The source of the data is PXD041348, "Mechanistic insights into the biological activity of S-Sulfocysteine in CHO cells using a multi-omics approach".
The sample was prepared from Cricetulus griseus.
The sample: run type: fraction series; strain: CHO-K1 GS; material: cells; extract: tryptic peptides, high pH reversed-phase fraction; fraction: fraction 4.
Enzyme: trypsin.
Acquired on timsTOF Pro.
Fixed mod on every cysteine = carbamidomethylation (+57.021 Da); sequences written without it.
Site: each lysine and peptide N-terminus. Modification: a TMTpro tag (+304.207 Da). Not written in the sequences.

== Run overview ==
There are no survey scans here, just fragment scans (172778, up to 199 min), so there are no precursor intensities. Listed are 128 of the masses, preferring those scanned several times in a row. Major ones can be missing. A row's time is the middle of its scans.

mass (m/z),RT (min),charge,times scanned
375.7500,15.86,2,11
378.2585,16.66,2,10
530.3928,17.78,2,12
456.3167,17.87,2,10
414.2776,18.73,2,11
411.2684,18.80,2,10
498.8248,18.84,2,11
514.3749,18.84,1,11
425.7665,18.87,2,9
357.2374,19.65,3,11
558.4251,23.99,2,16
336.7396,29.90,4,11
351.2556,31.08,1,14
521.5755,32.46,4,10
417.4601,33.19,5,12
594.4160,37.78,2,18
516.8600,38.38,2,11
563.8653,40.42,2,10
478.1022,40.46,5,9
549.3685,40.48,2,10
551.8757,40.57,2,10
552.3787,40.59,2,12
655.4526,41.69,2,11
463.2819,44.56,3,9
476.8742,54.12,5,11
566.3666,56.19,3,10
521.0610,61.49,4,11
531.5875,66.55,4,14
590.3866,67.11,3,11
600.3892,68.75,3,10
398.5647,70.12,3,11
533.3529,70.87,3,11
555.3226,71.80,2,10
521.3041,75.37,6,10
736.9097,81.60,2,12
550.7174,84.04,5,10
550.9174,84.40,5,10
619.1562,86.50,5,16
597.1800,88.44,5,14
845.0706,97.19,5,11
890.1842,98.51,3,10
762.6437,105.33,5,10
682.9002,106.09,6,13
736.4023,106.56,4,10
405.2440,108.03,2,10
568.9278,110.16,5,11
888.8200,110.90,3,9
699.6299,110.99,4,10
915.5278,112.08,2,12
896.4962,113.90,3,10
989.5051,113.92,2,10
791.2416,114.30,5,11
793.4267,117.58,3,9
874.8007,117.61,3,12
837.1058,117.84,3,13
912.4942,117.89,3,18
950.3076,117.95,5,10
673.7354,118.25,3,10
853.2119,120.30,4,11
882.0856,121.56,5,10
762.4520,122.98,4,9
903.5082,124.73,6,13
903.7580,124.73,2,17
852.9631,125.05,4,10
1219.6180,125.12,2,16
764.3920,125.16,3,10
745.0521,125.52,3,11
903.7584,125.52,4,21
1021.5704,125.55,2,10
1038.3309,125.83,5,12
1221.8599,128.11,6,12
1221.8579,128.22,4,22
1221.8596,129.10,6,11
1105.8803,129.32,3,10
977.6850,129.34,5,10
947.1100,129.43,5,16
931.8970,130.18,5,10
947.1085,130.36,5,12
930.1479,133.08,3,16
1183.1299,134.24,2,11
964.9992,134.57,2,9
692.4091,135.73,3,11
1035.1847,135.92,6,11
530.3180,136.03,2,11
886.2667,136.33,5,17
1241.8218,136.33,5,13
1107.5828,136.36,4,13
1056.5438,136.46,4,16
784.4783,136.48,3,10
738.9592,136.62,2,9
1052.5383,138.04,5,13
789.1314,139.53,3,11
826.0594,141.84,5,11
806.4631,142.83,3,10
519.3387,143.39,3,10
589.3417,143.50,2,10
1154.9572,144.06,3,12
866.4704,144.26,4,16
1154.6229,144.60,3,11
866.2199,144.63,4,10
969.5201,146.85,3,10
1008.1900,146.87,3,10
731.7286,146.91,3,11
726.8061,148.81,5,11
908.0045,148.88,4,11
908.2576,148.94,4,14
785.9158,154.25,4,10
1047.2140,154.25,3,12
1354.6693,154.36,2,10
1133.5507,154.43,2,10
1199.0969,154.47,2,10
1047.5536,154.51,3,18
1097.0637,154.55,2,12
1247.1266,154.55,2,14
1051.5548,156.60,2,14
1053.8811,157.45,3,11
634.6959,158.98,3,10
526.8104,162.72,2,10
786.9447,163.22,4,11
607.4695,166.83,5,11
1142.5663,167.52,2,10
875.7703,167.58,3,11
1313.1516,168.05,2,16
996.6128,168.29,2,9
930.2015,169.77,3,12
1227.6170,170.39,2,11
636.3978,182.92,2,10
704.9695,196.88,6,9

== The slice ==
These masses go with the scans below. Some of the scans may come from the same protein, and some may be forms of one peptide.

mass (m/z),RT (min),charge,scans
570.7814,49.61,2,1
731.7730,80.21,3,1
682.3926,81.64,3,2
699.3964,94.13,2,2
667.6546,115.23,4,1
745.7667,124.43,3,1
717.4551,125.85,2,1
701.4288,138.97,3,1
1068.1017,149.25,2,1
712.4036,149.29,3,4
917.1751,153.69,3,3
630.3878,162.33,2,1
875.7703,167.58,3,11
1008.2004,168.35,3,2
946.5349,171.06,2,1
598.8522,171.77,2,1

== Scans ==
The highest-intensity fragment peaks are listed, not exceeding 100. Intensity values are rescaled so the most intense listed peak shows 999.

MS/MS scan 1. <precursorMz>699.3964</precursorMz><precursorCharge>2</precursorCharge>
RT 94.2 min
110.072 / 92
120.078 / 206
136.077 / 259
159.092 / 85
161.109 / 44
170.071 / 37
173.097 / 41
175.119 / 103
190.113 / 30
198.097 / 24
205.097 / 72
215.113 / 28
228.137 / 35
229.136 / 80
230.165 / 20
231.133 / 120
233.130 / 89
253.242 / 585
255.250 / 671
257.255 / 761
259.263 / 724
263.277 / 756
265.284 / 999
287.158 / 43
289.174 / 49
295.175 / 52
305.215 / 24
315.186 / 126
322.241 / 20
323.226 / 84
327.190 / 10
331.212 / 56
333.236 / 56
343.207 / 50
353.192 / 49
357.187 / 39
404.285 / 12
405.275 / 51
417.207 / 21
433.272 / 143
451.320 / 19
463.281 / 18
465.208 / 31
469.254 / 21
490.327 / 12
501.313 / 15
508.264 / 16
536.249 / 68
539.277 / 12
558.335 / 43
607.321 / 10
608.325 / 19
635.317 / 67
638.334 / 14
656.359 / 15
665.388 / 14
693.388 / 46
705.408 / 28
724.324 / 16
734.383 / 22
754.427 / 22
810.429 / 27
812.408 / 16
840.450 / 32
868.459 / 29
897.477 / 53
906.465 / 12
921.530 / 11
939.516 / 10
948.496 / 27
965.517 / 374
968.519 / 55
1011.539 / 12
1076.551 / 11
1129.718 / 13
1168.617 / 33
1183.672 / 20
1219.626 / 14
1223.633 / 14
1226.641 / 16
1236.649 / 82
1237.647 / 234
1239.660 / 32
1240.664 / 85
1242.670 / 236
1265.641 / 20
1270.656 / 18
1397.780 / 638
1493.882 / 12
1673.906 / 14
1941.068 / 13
Best hit: QPYFGAVVGR (confident)
Protein: Aldose 1-epimerase (Galm, G3HSZ6)
Ion assignments: Imm-F = 120.08, Imm-Y = 136.08, y1 = 175.12, y2-NH3 = 215.11, whole tag = 305.22, y3 = 331.21, a1 = 405.28, b1 = 433.27, y5 = 501.31, y6 = 558.34, a3 = 665.39, b3 = 693.39, y7 = 705.41, b4 = 840.45, y8 = 868.46, b5 = 897.48, y9-NH3 = 948.50, y9 = 965.52, b6 = 968.52, parent = 1397.78

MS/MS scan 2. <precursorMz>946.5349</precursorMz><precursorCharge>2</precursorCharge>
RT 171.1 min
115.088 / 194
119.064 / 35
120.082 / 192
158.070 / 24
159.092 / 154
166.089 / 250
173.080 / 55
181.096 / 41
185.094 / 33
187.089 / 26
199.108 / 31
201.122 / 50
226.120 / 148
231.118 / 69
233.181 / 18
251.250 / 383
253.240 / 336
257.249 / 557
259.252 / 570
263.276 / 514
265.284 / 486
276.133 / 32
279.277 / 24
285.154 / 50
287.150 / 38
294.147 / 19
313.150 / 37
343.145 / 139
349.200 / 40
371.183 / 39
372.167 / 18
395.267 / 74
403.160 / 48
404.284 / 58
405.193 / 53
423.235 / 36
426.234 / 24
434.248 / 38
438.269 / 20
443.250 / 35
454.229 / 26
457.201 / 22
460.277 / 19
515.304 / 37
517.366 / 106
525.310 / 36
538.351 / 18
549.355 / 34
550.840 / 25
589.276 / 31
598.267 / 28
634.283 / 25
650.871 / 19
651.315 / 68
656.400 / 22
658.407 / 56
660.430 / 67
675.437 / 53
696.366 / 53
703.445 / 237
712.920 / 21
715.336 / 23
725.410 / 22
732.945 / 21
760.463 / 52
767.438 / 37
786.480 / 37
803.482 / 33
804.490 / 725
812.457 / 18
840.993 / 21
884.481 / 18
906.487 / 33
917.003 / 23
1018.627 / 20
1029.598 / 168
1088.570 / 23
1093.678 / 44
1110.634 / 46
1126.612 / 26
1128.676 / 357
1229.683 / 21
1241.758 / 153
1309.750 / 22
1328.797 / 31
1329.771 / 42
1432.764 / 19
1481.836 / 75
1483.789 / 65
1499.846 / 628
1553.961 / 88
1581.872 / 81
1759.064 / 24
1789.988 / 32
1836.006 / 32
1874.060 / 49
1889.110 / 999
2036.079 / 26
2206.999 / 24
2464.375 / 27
Best hit: VLWTPQVLSNGVQF (confident)
Protein: Aldose 1-epimerase (Galm, G3HSZ6)
Ion assignments: Imm-F = 120.08, Imm-W = 159.09, y1 = 166.09, y2-H2O = 276.13, int GVQ = 285.15, y2 = 294.15, b1 = 404.28, int TPQV = 426.23, int PQVL = 438.27, b2 = 517.37, y6-NH3 = 634.28, y6 = 651.32, b3 = 703.45, b4-H2O = 786.48, b4 = 804.49, b6 = 1029.60, y10 = 1088.57, b7 = 1128.68, b8 = 1241.76, b9 = 1328.80, b11-H2O = 1481.84, b11 = 1499.85, b12-NH3 = 1581.87

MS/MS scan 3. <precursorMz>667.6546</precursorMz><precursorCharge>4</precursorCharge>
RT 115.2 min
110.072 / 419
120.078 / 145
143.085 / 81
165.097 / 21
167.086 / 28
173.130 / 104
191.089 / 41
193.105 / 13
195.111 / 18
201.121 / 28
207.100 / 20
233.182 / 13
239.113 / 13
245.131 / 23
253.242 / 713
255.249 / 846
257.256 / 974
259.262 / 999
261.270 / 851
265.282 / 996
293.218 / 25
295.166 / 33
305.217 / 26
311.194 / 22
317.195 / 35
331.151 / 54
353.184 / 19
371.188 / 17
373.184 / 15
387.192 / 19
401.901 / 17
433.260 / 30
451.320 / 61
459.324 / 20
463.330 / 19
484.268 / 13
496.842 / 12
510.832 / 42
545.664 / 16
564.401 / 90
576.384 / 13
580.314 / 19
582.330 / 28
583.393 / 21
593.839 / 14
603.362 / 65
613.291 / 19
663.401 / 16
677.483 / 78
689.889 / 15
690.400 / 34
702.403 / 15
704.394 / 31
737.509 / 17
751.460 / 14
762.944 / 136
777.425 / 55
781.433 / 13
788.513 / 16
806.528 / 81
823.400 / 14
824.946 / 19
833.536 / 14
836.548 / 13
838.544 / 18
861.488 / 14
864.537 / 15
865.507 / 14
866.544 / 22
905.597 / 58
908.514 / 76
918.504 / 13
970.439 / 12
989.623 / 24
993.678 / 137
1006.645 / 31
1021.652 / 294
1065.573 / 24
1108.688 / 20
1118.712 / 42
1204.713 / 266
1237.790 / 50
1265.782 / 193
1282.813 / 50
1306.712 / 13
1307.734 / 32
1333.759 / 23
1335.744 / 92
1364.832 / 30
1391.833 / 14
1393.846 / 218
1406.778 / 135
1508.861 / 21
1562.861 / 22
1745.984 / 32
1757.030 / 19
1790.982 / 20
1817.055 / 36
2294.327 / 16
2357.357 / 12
Best hit: KNGIPFQMHTVEIIK (confident)
Protein: Glutathione S-transferase theta-2 (LOC100766034, G3HY07)
Ion assignments: Imm-H = 110.07, Imm-F = 120.08, int PFQ = 373.18, y1 = 451.32, y2 = 564.40, parent-NH3^4 = 663.40, y3 = 677.48, b1 = 737.51, b8^2 = 762.94, y4-H2O = 788.51, y4 = 806.53, b2-H2O = 833.54, y5 = 905.60, y6-NH3 = 989.62, y6 = 1006.65, b4 = 1021.65, b5 = 1118.71, a6 = 1237.79, b6 = 1265.78, b7 = 1393.85

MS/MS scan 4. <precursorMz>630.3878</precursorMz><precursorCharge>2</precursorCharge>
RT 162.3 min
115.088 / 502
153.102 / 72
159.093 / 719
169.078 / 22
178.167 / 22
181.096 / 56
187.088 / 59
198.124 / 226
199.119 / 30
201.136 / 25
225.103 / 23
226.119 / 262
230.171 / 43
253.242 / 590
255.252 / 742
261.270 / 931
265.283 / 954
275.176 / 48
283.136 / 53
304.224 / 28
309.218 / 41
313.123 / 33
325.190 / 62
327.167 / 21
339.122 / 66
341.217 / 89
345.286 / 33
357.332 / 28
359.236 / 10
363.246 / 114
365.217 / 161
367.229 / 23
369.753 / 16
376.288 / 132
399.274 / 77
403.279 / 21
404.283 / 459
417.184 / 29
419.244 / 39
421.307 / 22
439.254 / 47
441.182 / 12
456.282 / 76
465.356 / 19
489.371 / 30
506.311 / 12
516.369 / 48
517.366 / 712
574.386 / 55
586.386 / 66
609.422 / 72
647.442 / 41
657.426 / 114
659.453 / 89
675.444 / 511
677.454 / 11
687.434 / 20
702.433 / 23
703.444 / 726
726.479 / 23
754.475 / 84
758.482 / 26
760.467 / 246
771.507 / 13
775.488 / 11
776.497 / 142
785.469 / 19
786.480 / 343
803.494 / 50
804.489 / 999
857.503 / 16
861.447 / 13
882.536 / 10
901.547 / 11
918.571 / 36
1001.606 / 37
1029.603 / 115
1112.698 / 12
Relative to scan 2, the neutral mass is about 632.29 Da lighter. The peaks in common include scan 2's b1, b2, b3, b4 and b6. Moved by the same mass: scan 2's y10 to 456.28 (y4 here).
Best hit: VLWTPQVL (confident)
Protein: Aldose 1-epimerase (Galm, G3HSZ6)
Ion assignments: Imm-W = 159.09, int PQ-CO = 198.12, int PQ = 226.12, int TPQ = 327.17, y3-H2O = 341.22, a1 = 376.29, b1 = 404.28, y4-NH3 = 439.25, y4 = 456.28, a2 = 489.37, b2 = 517.37, a3 = 675.44, b3 = 703.44, a4 = 776.50, b4-H2O = 786.48, b4 = 804.49, b5 = 901.55, a6 = 1001.61, b6 = 1029.60

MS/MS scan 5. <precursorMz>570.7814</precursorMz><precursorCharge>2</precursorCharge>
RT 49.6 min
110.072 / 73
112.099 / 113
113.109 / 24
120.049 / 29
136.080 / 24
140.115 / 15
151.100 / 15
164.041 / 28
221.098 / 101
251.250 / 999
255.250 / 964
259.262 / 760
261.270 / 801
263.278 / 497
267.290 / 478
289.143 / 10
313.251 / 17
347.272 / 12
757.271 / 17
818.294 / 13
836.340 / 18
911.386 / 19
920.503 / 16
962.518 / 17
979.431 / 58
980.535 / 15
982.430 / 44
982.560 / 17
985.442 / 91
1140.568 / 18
Best hit: unidentified

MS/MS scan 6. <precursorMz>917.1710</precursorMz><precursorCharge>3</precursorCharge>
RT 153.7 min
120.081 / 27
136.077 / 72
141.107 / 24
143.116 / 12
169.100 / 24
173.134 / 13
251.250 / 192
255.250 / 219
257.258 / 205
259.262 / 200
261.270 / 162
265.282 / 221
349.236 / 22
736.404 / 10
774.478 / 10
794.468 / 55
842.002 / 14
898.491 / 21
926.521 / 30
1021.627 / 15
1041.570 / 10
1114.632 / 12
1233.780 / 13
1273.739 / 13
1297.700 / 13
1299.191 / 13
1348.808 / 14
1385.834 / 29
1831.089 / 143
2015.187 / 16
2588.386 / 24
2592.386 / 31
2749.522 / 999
Best hit: no confident match

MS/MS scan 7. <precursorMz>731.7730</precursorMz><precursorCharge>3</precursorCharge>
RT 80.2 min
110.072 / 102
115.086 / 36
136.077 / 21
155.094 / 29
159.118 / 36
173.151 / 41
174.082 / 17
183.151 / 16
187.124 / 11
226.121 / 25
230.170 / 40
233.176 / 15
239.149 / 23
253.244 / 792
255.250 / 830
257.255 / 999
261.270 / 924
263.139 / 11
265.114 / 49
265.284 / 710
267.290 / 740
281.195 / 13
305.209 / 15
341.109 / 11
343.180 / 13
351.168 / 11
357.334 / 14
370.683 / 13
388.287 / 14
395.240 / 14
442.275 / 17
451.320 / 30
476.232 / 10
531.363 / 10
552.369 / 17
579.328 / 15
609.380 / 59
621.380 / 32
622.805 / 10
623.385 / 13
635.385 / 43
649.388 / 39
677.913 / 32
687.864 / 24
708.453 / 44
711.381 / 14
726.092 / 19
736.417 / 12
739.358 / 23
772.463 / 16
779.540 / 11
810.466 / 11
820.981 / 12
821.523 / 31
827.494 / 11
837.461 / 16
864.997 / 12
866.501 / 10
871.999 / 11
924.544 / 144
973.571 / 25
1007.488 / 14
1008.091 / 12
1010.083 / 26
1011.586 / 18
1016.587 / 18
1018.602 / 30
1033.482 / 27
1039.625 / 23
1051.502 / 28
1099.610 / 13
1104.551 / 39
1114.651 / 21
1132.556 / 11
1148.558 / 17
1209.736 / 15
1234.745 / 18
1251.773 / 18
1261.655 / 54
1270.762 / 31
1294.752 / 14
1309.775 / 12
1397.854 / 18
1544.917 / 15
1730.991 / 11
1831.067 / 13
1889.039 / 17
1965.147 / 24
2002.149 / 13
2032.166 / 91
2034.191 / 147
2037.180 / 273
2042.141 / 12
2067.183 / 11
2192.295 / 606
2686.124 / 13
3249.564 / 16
Best hit: GTSVSTKPQFTK (fairly confident)
Protein: Replication factor C subunit 4 (H671_4g13170, A0A061I5N6)
Ion assignments: y1 = 451.32, y2 = 552.37, b7^2 = 635.39, b4 = 649.39, parent-NH3^3 = 726.09, b5 = 736.42, y4-NH3 = 810.47, y4 = 827.49, b6 = 837.46, b11^2 = 872.00, y5 = 924.54, y8 = 1544.92

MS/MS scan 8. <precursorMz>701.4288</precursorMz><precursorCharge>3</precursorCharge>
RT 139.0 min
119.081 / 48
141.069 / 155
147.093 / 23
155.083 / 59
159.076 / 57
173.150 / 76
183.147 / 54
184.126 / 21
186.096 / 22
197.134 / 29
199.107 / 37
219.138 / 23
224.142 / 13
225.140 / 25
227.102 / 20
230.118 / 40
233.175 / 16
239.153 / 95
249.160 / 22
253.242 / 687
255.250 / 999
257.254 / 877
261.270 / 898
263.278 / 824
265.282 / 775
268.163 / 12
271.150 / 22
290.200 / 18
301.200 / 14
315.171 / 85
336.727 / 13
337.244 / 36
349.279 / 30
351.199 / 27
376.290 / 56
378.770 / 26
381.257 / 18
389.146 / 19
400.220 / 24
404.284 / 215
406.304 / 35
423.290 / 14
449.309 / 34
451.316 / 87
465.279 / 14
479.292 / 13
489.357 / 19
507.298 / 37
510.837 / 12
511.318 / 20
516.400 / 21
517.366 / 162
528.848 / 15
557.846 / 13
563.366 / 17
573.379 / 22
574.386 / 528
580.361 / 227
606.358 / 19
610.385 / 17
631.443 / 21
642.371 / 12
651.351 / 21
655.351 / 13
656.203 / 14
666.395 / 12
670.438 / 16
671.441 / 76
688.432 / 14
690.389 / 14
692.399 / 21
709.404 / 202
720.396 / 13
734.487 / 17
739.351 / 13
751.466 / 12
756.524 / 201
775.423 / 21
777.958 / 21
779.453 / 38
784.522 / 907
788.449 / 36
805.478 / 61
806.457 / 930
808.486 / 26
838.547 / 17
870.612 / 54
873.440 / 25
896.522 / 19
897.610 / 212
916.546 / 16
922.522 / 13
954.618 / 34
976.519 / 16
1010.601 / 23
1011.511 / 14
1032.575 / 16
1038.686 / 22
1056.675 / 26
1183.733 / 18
Best hit: VLGPLIGTQIPEEK (confident)
Protein: Glutathione S-transferase theta-2 (LOC100766034, G3HY07)
Ion assignments: int LGP = 268.16, a1 = 376.29, int IGTQ = 400.22, b1 = 404.28, y1 = 451.32, b2 = 517.37, b3 = 574.39, y2 = 580.36, b4 = 671.44, y3 = 709.40, a5 = 756.52, b5 = 784.52, y4-H2O = 788.45, y4 = 806.46, b6 = 897.61, b7 = 954.62, b9 = 1183.73

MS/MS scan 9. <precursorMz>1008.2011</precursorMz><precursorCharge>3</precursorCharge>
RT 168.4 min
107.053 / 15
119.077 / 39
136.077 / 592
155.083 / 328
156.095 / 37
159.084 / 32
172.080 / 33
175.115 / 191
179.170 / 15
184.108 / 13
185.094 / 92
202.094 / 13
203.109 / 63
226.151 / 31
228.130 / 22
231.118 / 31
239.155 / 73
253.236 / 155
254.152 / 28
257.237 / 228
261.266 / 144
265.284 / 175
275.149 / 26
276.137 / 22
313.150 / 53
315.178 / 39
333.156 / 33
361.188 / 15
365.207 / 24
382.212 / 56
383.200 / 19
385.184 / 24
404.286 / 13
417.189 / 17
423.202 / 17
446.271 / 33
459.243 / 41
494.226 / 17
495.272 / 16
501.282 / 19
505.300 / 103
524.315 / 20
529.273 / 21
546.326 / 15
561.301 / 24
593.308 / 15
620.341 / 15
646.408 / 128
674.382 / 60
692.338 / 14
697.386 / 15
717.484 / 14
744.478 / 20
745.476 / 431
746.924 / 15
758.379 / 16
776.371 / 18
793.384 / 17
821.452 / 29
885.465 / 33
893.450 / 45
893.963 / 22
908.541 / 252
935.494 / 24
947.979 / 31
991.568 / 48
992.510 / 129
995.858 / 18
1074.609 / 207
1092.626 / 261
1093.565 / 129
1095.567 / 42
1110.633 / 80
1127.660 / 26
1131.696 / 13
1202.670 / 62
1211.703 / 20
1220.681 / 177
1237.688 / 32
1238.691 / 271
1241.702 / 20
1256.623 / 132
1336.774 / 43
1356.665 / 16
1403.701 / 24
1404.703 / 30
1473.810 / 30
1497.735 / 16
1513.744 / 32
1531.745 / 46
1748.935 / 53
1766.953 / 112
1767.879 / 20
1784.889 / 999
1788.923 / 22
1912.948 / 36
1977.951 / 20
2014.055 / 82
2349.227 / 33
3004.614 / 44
Best hit: VLEVYTTQPGVQFYTGNFLDGTLR (confident)
Protein: Aldose 1-epimerase (Galm, G3HSZ6)
Ion assignments: Imm-Y = 136.08, int PG = 155.08, b1 = 404.29, y4 = 446.27, y8-H2O^2 = 459.24, int YTTQ = 494.23, int PGVQF = 529.27, y5 = 561.30, b3 = 646.41, y6 = 674.38, int PGVQFY = 692.34, a4 = 717.48, b4 = 745.48, y7 = 821.45, b5 = 908.54, y8 = 935.49, y17-H2O^2 = 947.98, b6-H2O = 991.57, y9 = 992.51, b7-H2O = 1092.63, y10 = 1093.57, b7 = 1110.63, b8-H2O = 1220.68, b8 = 1238.69, y11 = 1256.62, y12 = 1403.70, y12 iso1 = 1404.70, b11-H2O = 1473.81, y13-H2O = 1513.74, y13 = 1531.75, b13-H2O = 1748.94, b13 = 1766.95, y16-NH3 = 1767.88, y16 = 1784.89, y17 = 1912.95, b15-NH3 = 2014.06, b18 = 2349.23

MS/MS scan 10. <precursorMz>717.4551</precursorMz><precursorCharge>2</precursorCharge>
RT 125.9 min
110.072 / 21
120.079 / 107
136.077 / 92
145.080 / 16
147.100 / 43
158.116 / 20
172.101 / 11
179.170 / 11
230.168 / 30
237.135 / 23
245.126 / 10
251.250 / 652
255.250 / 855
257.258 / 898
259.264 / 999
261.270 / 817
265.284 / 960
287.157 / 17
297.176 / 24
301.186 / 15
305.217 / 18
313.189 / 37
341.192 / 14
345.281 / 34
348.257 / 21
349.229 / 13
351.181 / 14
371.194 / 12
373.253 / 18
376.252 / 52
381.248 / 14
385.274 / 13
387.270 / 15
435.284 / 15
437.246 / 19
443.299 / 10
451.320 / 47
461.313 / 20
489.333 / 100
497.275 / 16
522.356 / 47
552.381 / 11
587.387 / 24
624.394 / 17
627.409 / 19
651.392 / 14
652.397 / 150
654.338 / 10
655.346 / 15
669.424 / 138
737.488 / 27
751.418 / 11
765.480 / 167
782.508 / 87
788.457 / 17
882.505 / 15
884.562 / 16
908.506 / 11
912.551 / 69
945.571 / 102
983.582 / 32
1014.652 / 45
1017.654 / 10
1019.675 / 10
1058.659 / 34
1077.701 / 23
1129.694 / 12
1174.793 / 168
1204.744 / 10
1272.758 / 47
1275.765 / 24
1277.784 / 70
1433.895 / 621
Best hit: AIYIFAK (confident)
Protein: Glutathione S-transferase theta-2 (LOC100766034, G3HY07)
Ion assignments: Imm-F = 120.08, Imm-Y = 136.08, a1 = 348.26, b1 = 376.25, y1 = 451.32, b2 = 489.33, y2 = 522.36, b3 = 652.40, y3 = 669.42, a4 = 737.49, b4 = 765.48, y4 = 782.51, b5 = 912.55, y5 = 945.57, b6 = 983.58, y6 = 1058.66, parent = 1433.90

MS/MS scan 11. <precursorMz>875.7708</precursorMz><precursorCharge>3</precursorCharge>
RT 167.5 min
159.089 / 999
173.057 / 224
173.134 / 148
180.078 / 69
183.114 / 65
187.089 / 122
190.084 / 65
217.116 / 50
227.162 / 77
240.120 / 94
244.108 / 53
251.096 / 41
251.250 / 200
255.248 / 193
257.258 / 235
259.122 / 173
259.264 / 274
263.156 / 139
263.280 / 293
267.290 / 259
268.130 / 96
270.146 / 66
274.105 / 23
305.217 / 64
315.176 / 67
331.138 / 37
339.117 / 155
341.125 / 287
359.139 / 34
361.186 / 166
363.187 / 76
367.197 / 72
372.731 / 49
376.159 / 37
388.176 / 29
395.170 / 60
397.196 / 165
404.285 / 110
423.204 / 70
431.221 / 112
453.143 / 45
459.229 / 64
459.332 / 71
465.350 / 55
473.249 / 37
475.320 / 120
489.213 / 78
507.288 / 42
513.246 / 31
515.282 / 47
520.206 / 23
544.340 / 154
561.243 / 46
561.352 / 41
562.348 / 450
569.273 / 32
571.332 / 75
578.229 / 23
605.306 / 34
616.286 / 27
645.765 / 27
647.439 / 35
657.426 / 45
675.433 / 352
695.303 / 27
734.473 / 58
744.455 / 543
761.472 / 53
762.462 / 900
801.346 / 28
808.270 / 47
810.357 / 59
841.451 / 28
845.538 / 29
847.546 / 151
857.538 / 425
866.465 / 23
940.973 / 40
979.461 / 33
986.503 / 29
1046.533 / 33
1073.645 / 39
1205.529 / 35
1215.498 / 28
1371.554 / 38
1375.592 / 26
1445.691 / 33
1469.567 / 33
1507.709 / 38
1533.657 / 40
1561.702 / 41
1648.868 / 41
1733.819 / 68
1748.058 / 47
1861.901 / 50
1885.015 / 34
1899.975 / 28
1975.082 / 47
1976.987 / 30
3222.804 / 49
Best hit: GLSLMEDTPENDNTLCSRLR (tentative)
Protein: Cyclin-G2 (Ccng2, A0A3L7INE3), if the peptide is right
Ion assignments: whole tag = 305.22, b2 = 475.32, b3-H2O = 544.34, b3 = 562.35, y10-NH3^2 = 616.29, a4 = 647.44, b4-H2O = 657.43, b4 = 675.43

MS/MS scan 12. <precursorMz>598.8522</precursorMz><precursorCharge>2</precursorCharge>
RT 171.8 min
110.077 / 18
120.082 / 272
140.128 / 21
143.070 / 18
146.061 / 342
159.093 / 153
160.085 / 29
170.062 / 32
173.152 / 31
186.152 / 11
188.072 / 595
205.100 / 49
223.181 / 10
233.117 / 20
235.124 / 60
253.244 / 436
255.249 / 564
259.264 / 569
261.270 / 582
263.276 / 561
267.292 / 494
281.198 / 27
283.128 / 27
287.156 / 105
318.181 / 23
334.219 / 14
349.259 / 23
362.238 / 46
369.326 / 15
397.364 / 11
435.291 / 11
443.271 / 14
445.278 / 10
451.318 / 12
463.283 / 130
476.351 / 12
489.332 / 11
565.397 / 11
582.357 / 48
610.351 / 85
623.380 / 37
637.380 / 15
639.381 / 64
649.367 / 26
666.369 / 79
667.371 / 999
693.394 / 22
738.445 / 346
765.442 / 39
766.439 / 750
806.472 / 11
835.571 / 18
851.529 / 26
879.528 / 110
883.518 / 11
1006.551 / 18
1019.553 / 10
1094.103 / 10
Best hit: GTFGVLLW (confident)
Protein: Glutathione S-transferase theta-2 (LOC100766034, G3HY07)
Ion assignments: Imm-F = 120.08, Imm-W = 159.09, y1 = 205.10, y2 = 318.18, b1 = 362.24, a2 = 435.29, b2-H2O = 445.28, b2 = 463.28, a3 = 582.36, b3 = 610.35, a4 = 639.38, b4-H2O = 649.37, b4 = 667.37, a5 = 738.45, b5 = 766.44, a6 = 851.53, b6 = 879.53

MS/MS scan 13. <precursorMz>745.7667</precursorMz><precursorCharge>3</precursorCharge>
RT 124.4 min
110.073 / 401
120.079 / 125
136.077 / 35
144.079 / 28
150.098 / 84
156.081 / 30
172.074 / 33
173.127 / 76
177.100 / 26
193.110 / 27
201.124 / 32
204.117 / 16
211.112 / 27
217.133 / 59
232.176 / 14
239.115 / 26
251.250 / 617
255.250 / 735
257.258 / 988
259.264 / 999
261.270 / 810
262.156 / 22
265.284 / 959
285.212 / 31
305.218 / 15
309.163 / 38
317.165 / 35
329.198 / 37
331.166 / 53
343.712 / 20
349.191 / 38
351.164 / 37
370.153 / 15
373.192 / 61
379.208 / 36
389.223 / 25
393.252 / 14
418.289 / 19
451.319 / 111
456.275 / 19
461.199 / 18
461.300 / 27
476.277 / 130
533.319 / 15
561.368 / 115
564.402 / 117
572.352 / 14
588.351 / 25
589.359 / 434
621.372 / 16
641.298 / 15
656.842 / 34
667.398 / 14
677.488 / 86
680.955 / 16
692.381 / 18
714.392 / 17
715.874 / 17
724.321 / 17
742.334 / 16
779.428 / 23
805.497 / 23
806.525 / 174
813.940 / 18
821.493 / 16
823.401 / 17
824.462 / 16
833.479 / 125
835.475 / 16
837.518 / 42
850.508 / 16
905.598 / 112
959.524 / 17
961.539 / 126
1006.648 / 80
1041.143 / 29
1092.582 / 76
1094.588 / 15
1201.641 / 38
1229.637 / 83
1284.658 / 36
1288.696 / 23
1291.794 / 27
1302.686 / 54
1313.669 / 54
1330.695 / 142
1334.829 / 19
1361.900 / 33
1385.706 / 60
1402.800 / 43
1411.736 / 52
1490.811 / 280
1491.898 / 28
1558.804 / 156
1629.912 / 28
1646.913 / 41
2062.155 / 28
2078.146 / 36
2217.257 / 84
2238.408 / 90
Relative to scan 3, this peptide measures about 432.31 Da lighter. Shared peaks include scan 3's y1, y2, y3, y4, y5 and y6. Moved by the same mass: scan 3's b6 to 833.48 (b5 here), b7 to 961.54 (b6 here).
Best hit: NGIPFQMHTVEIIK (confident)
Protein: Glutathione S-transferase theta-2 (LOC100766034, G3HY07)
Ion assignments: Imm-H = 110.07, Imm-F = 120.08, int MHT = 370.15, y1 = 451.32, b2 = 476.28, a3 = 561.37, y2 = 564.40, y7^2 = 572.35, b3 = 589.36, b9-H2O^2 = 656.84, y3 = 677.49, int PFQMHT = 742.33, y4 = 806.53, b5 = 833.48, y5 = 905.60, b6 = 961.54, y6 = 1006.65, b7 = 1092.58, a8 = 1201.64, b8 = 1229.64, a9 = 1302.69, b9-NH3 = 1313.67, b9 = 1330.70, y9 = 1402.80, b10-H2O = 1411.74, b11 = 1558.80, y11-NH3 = 1629.91, y11 = 1646.91

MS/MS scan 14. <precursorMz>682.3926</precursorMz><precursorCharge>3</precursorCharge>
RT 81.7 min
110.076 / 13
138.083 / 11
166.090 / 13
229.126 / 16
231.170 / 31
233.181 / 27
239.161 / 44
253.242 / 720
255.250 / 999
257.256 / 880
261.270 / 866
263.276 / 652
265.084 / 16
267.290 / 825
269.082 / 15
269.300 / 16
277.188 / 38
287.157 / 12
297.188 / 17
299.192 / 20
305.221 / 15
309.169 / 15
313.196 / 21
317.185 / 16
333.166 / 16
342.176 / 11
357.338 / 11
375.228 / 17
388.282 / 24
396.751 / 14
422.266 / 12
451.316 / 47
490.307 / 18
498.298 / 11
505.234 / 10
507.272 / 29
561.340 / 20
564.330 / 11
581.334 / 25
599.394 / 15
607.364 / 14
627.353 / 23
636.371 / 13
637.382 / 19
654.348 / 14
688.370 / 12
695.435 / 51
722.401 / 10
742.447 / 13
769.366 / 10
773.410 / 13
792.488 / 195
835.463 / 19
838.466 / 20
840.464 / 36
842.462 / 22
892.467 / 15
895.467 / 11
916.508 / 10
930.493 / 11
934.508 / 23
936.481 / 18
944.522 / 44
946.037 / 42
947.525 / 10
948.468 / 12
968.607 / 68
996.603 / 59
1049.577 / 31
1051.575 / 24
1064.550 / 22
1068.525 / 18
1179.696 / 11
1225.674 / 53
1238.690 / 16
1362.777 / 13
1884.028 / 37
Best hit: SDGKPCPPFK (fairly confident)
Protein: Replication factor C subunit 4 (H671_4g13170, A0A061I5N6)
Ion assignments: y4^2 = 396.75, y1 = 451.32, b2 = 507.27, b6^2 = 627.35, y3 = 695.44, y4 = 792.49, a4 = 968.61, b4 = 996.60, y6 = 1049.58

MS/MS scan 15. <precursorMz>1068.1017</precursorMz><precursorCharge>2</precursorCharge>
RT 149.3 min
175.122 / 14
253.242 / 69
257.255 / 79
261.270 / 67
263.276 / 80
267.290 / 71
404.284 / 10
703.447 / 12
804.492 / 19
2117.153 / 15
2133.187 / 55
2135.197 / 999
Compared with scan 2, this peptide measures about 243.13 Da heavier. Recurring here: that scan's b1, b3 and b4.
Best hit: VLWTPQVLSNGVQFSR (fairly confident)
Protein: Aldose 1-epimerase (Galm, G3HSZ6)
Ion assignments: y1 = 175.12, b1 = 404.28, b3 = 703.45, b4 = 804.49, parent = 2135.20

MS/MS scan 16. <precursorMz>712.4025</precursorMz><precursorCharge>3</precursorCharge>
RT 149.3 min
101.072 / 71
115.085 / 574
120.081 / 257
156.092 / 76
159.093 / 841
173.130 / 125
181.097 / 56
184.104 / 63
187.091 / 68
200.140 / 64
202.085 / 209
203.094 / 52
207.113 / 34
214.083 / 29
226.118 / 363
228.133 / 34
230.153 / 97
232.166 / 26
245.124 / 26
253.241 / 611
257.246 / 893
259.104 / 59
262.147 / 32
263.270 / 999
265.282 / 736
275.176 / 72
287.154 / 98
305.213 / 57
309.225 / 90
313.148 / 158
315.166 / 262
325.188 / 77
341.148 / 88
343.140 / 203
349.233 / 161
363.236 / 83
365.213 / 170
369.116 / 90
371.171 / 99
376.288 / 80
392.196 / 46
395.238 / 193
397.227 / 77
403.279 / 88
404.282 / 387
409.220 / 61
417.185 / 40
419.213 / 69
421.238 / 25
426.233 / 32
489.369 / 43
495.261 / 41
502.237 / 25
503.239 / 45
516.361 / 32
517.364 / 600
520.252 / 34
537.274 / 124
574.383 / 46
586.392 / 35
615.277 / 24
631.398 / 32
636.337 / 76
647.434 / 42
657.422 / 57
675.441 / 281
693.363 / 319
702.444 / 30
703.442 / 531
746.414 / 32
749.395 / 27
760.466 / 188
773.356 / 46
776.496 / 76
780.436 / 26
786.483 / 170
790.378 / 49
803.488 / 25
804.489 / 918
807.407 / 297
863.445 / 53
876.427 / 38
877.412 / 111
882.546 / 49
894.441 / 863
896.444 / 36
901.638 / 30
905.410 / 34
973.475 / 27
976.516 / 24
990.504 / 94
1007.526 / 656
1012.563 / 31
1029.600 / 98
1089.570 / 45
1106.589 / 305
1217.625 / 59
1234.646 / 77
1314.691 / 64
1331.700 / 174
The same neutral mass as scan 15, in a different charge state and at about the same time. The peaks in common include scan 15's b1, b3 and b4.
Best hit: VLWTPQVLSNGVQFSR (confident)
Protein: Aldose 1-epimerase (Galm, G3HSZ6)
Ion assignments: Imm-F = 120.08, Imm-W = 159.09, int QV-CO = 200.14, int PQ = 226.12, int QV = 228.13, y2-NH3 = 245.12, int SNG = 259.10, y2 = 262.15, whole tag = 305.21, int LSN = 315.17, int PQV = 325.19, a1 = 376.29, b1 = 404.28, y3 = 409.22, int TPQV = 426.23, a2 = 489.37, y9-H2O^2 = 495.26, b2 = 517.36, y4-NH3 = 520.25, y4 = 537.27, y5 = 636.34, a3 = 675.44, y6 = 693.36, b3 = 703.44, a4 = 776.50, b4-H2O = 786.48, y7-NH3 = 790.38, b4 = 804.49, y7 = 807.41, y8-H2O = 876.43, y8-NH3 = 877.41, y8 = 894.44, y9-NH3 = 990.50, y9 = 1007.53, b6 = 1029.60, y10-NH3 = 1089.57, y10 = 1106.59, y11-NH3 = 1217.63, y11 = 1234.65, y12 = 1331.70

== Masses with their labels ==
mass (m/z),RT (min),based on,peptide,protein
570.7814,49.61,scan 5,not assigned,-
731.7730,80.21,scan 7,GTSVSTKPQFTK,Replication factor C subunit 4 (A0A061I5N6)
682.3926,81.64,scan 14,SDGKPCPPFK,Replication factor C subunit 4 (A0A061I5N6)
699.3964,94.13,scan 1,QPYFGAVVGR,Galm
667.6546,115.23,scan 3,KNGIPFQMHTVEIIK,Glutathione S-transferase theta-2 (G3HY07)
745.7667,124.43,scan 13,NGIPFQMHTVEIIK,Glutathione S-transferase theta-2 (G3HY07)
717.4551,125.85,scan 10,AIYIFAK,Glutathione S-transferase theta-2 (G3HY07)
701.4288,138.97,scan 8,VLGPLIGTQIPEEK,Glutathione S-transferase theta-2 (G3HY07)
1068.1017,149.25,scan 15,VLWTPQVLSNGVQFSR,Galm
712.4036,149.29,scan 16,VLWTPQVLSNGVQFSR,Galm
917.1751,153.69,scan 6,not assigned,-
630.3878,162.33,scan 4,VLWTPQVL,Galm
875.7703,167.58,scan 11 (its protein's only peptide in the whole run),GLSLMEDTPENDNTLCSRLR (uncertain),"Ccng2, if the peptide is right (rests on one peptide)"
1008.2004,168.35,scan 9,VLEVYTTQPGVQFYTGNFLDGTLR,Galm
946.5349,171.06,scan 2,VLWTPQVLSNGVQF,Galm
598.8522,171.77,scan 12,GTFGVLLW,Glutathione S-transferase theta-2 (G3HY07)

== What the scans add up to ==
- Scans 1, 2, 4, 9, 15 and 16: 5 peptides of Aldose 1-epimerase (Galm, G3HSZ6). These scans cover residues 69-78, 116-131 and 268-291 of its 342 residues.
- Scans 3, 8, 10, 12 and 13: 5 peptides of Glutathione S-transferase theta-2 (LOC100766034, G3HY07). These scans cover residues 16-37, 108-115 and 118-131 of its 244 residues.
- Scans 7 and 14: 2 peptides of Replication factor C subunit 4 (H671_4g13170, A0A061I5N6). These scans cover residues 63-74 and 190-199 of its 418 residues.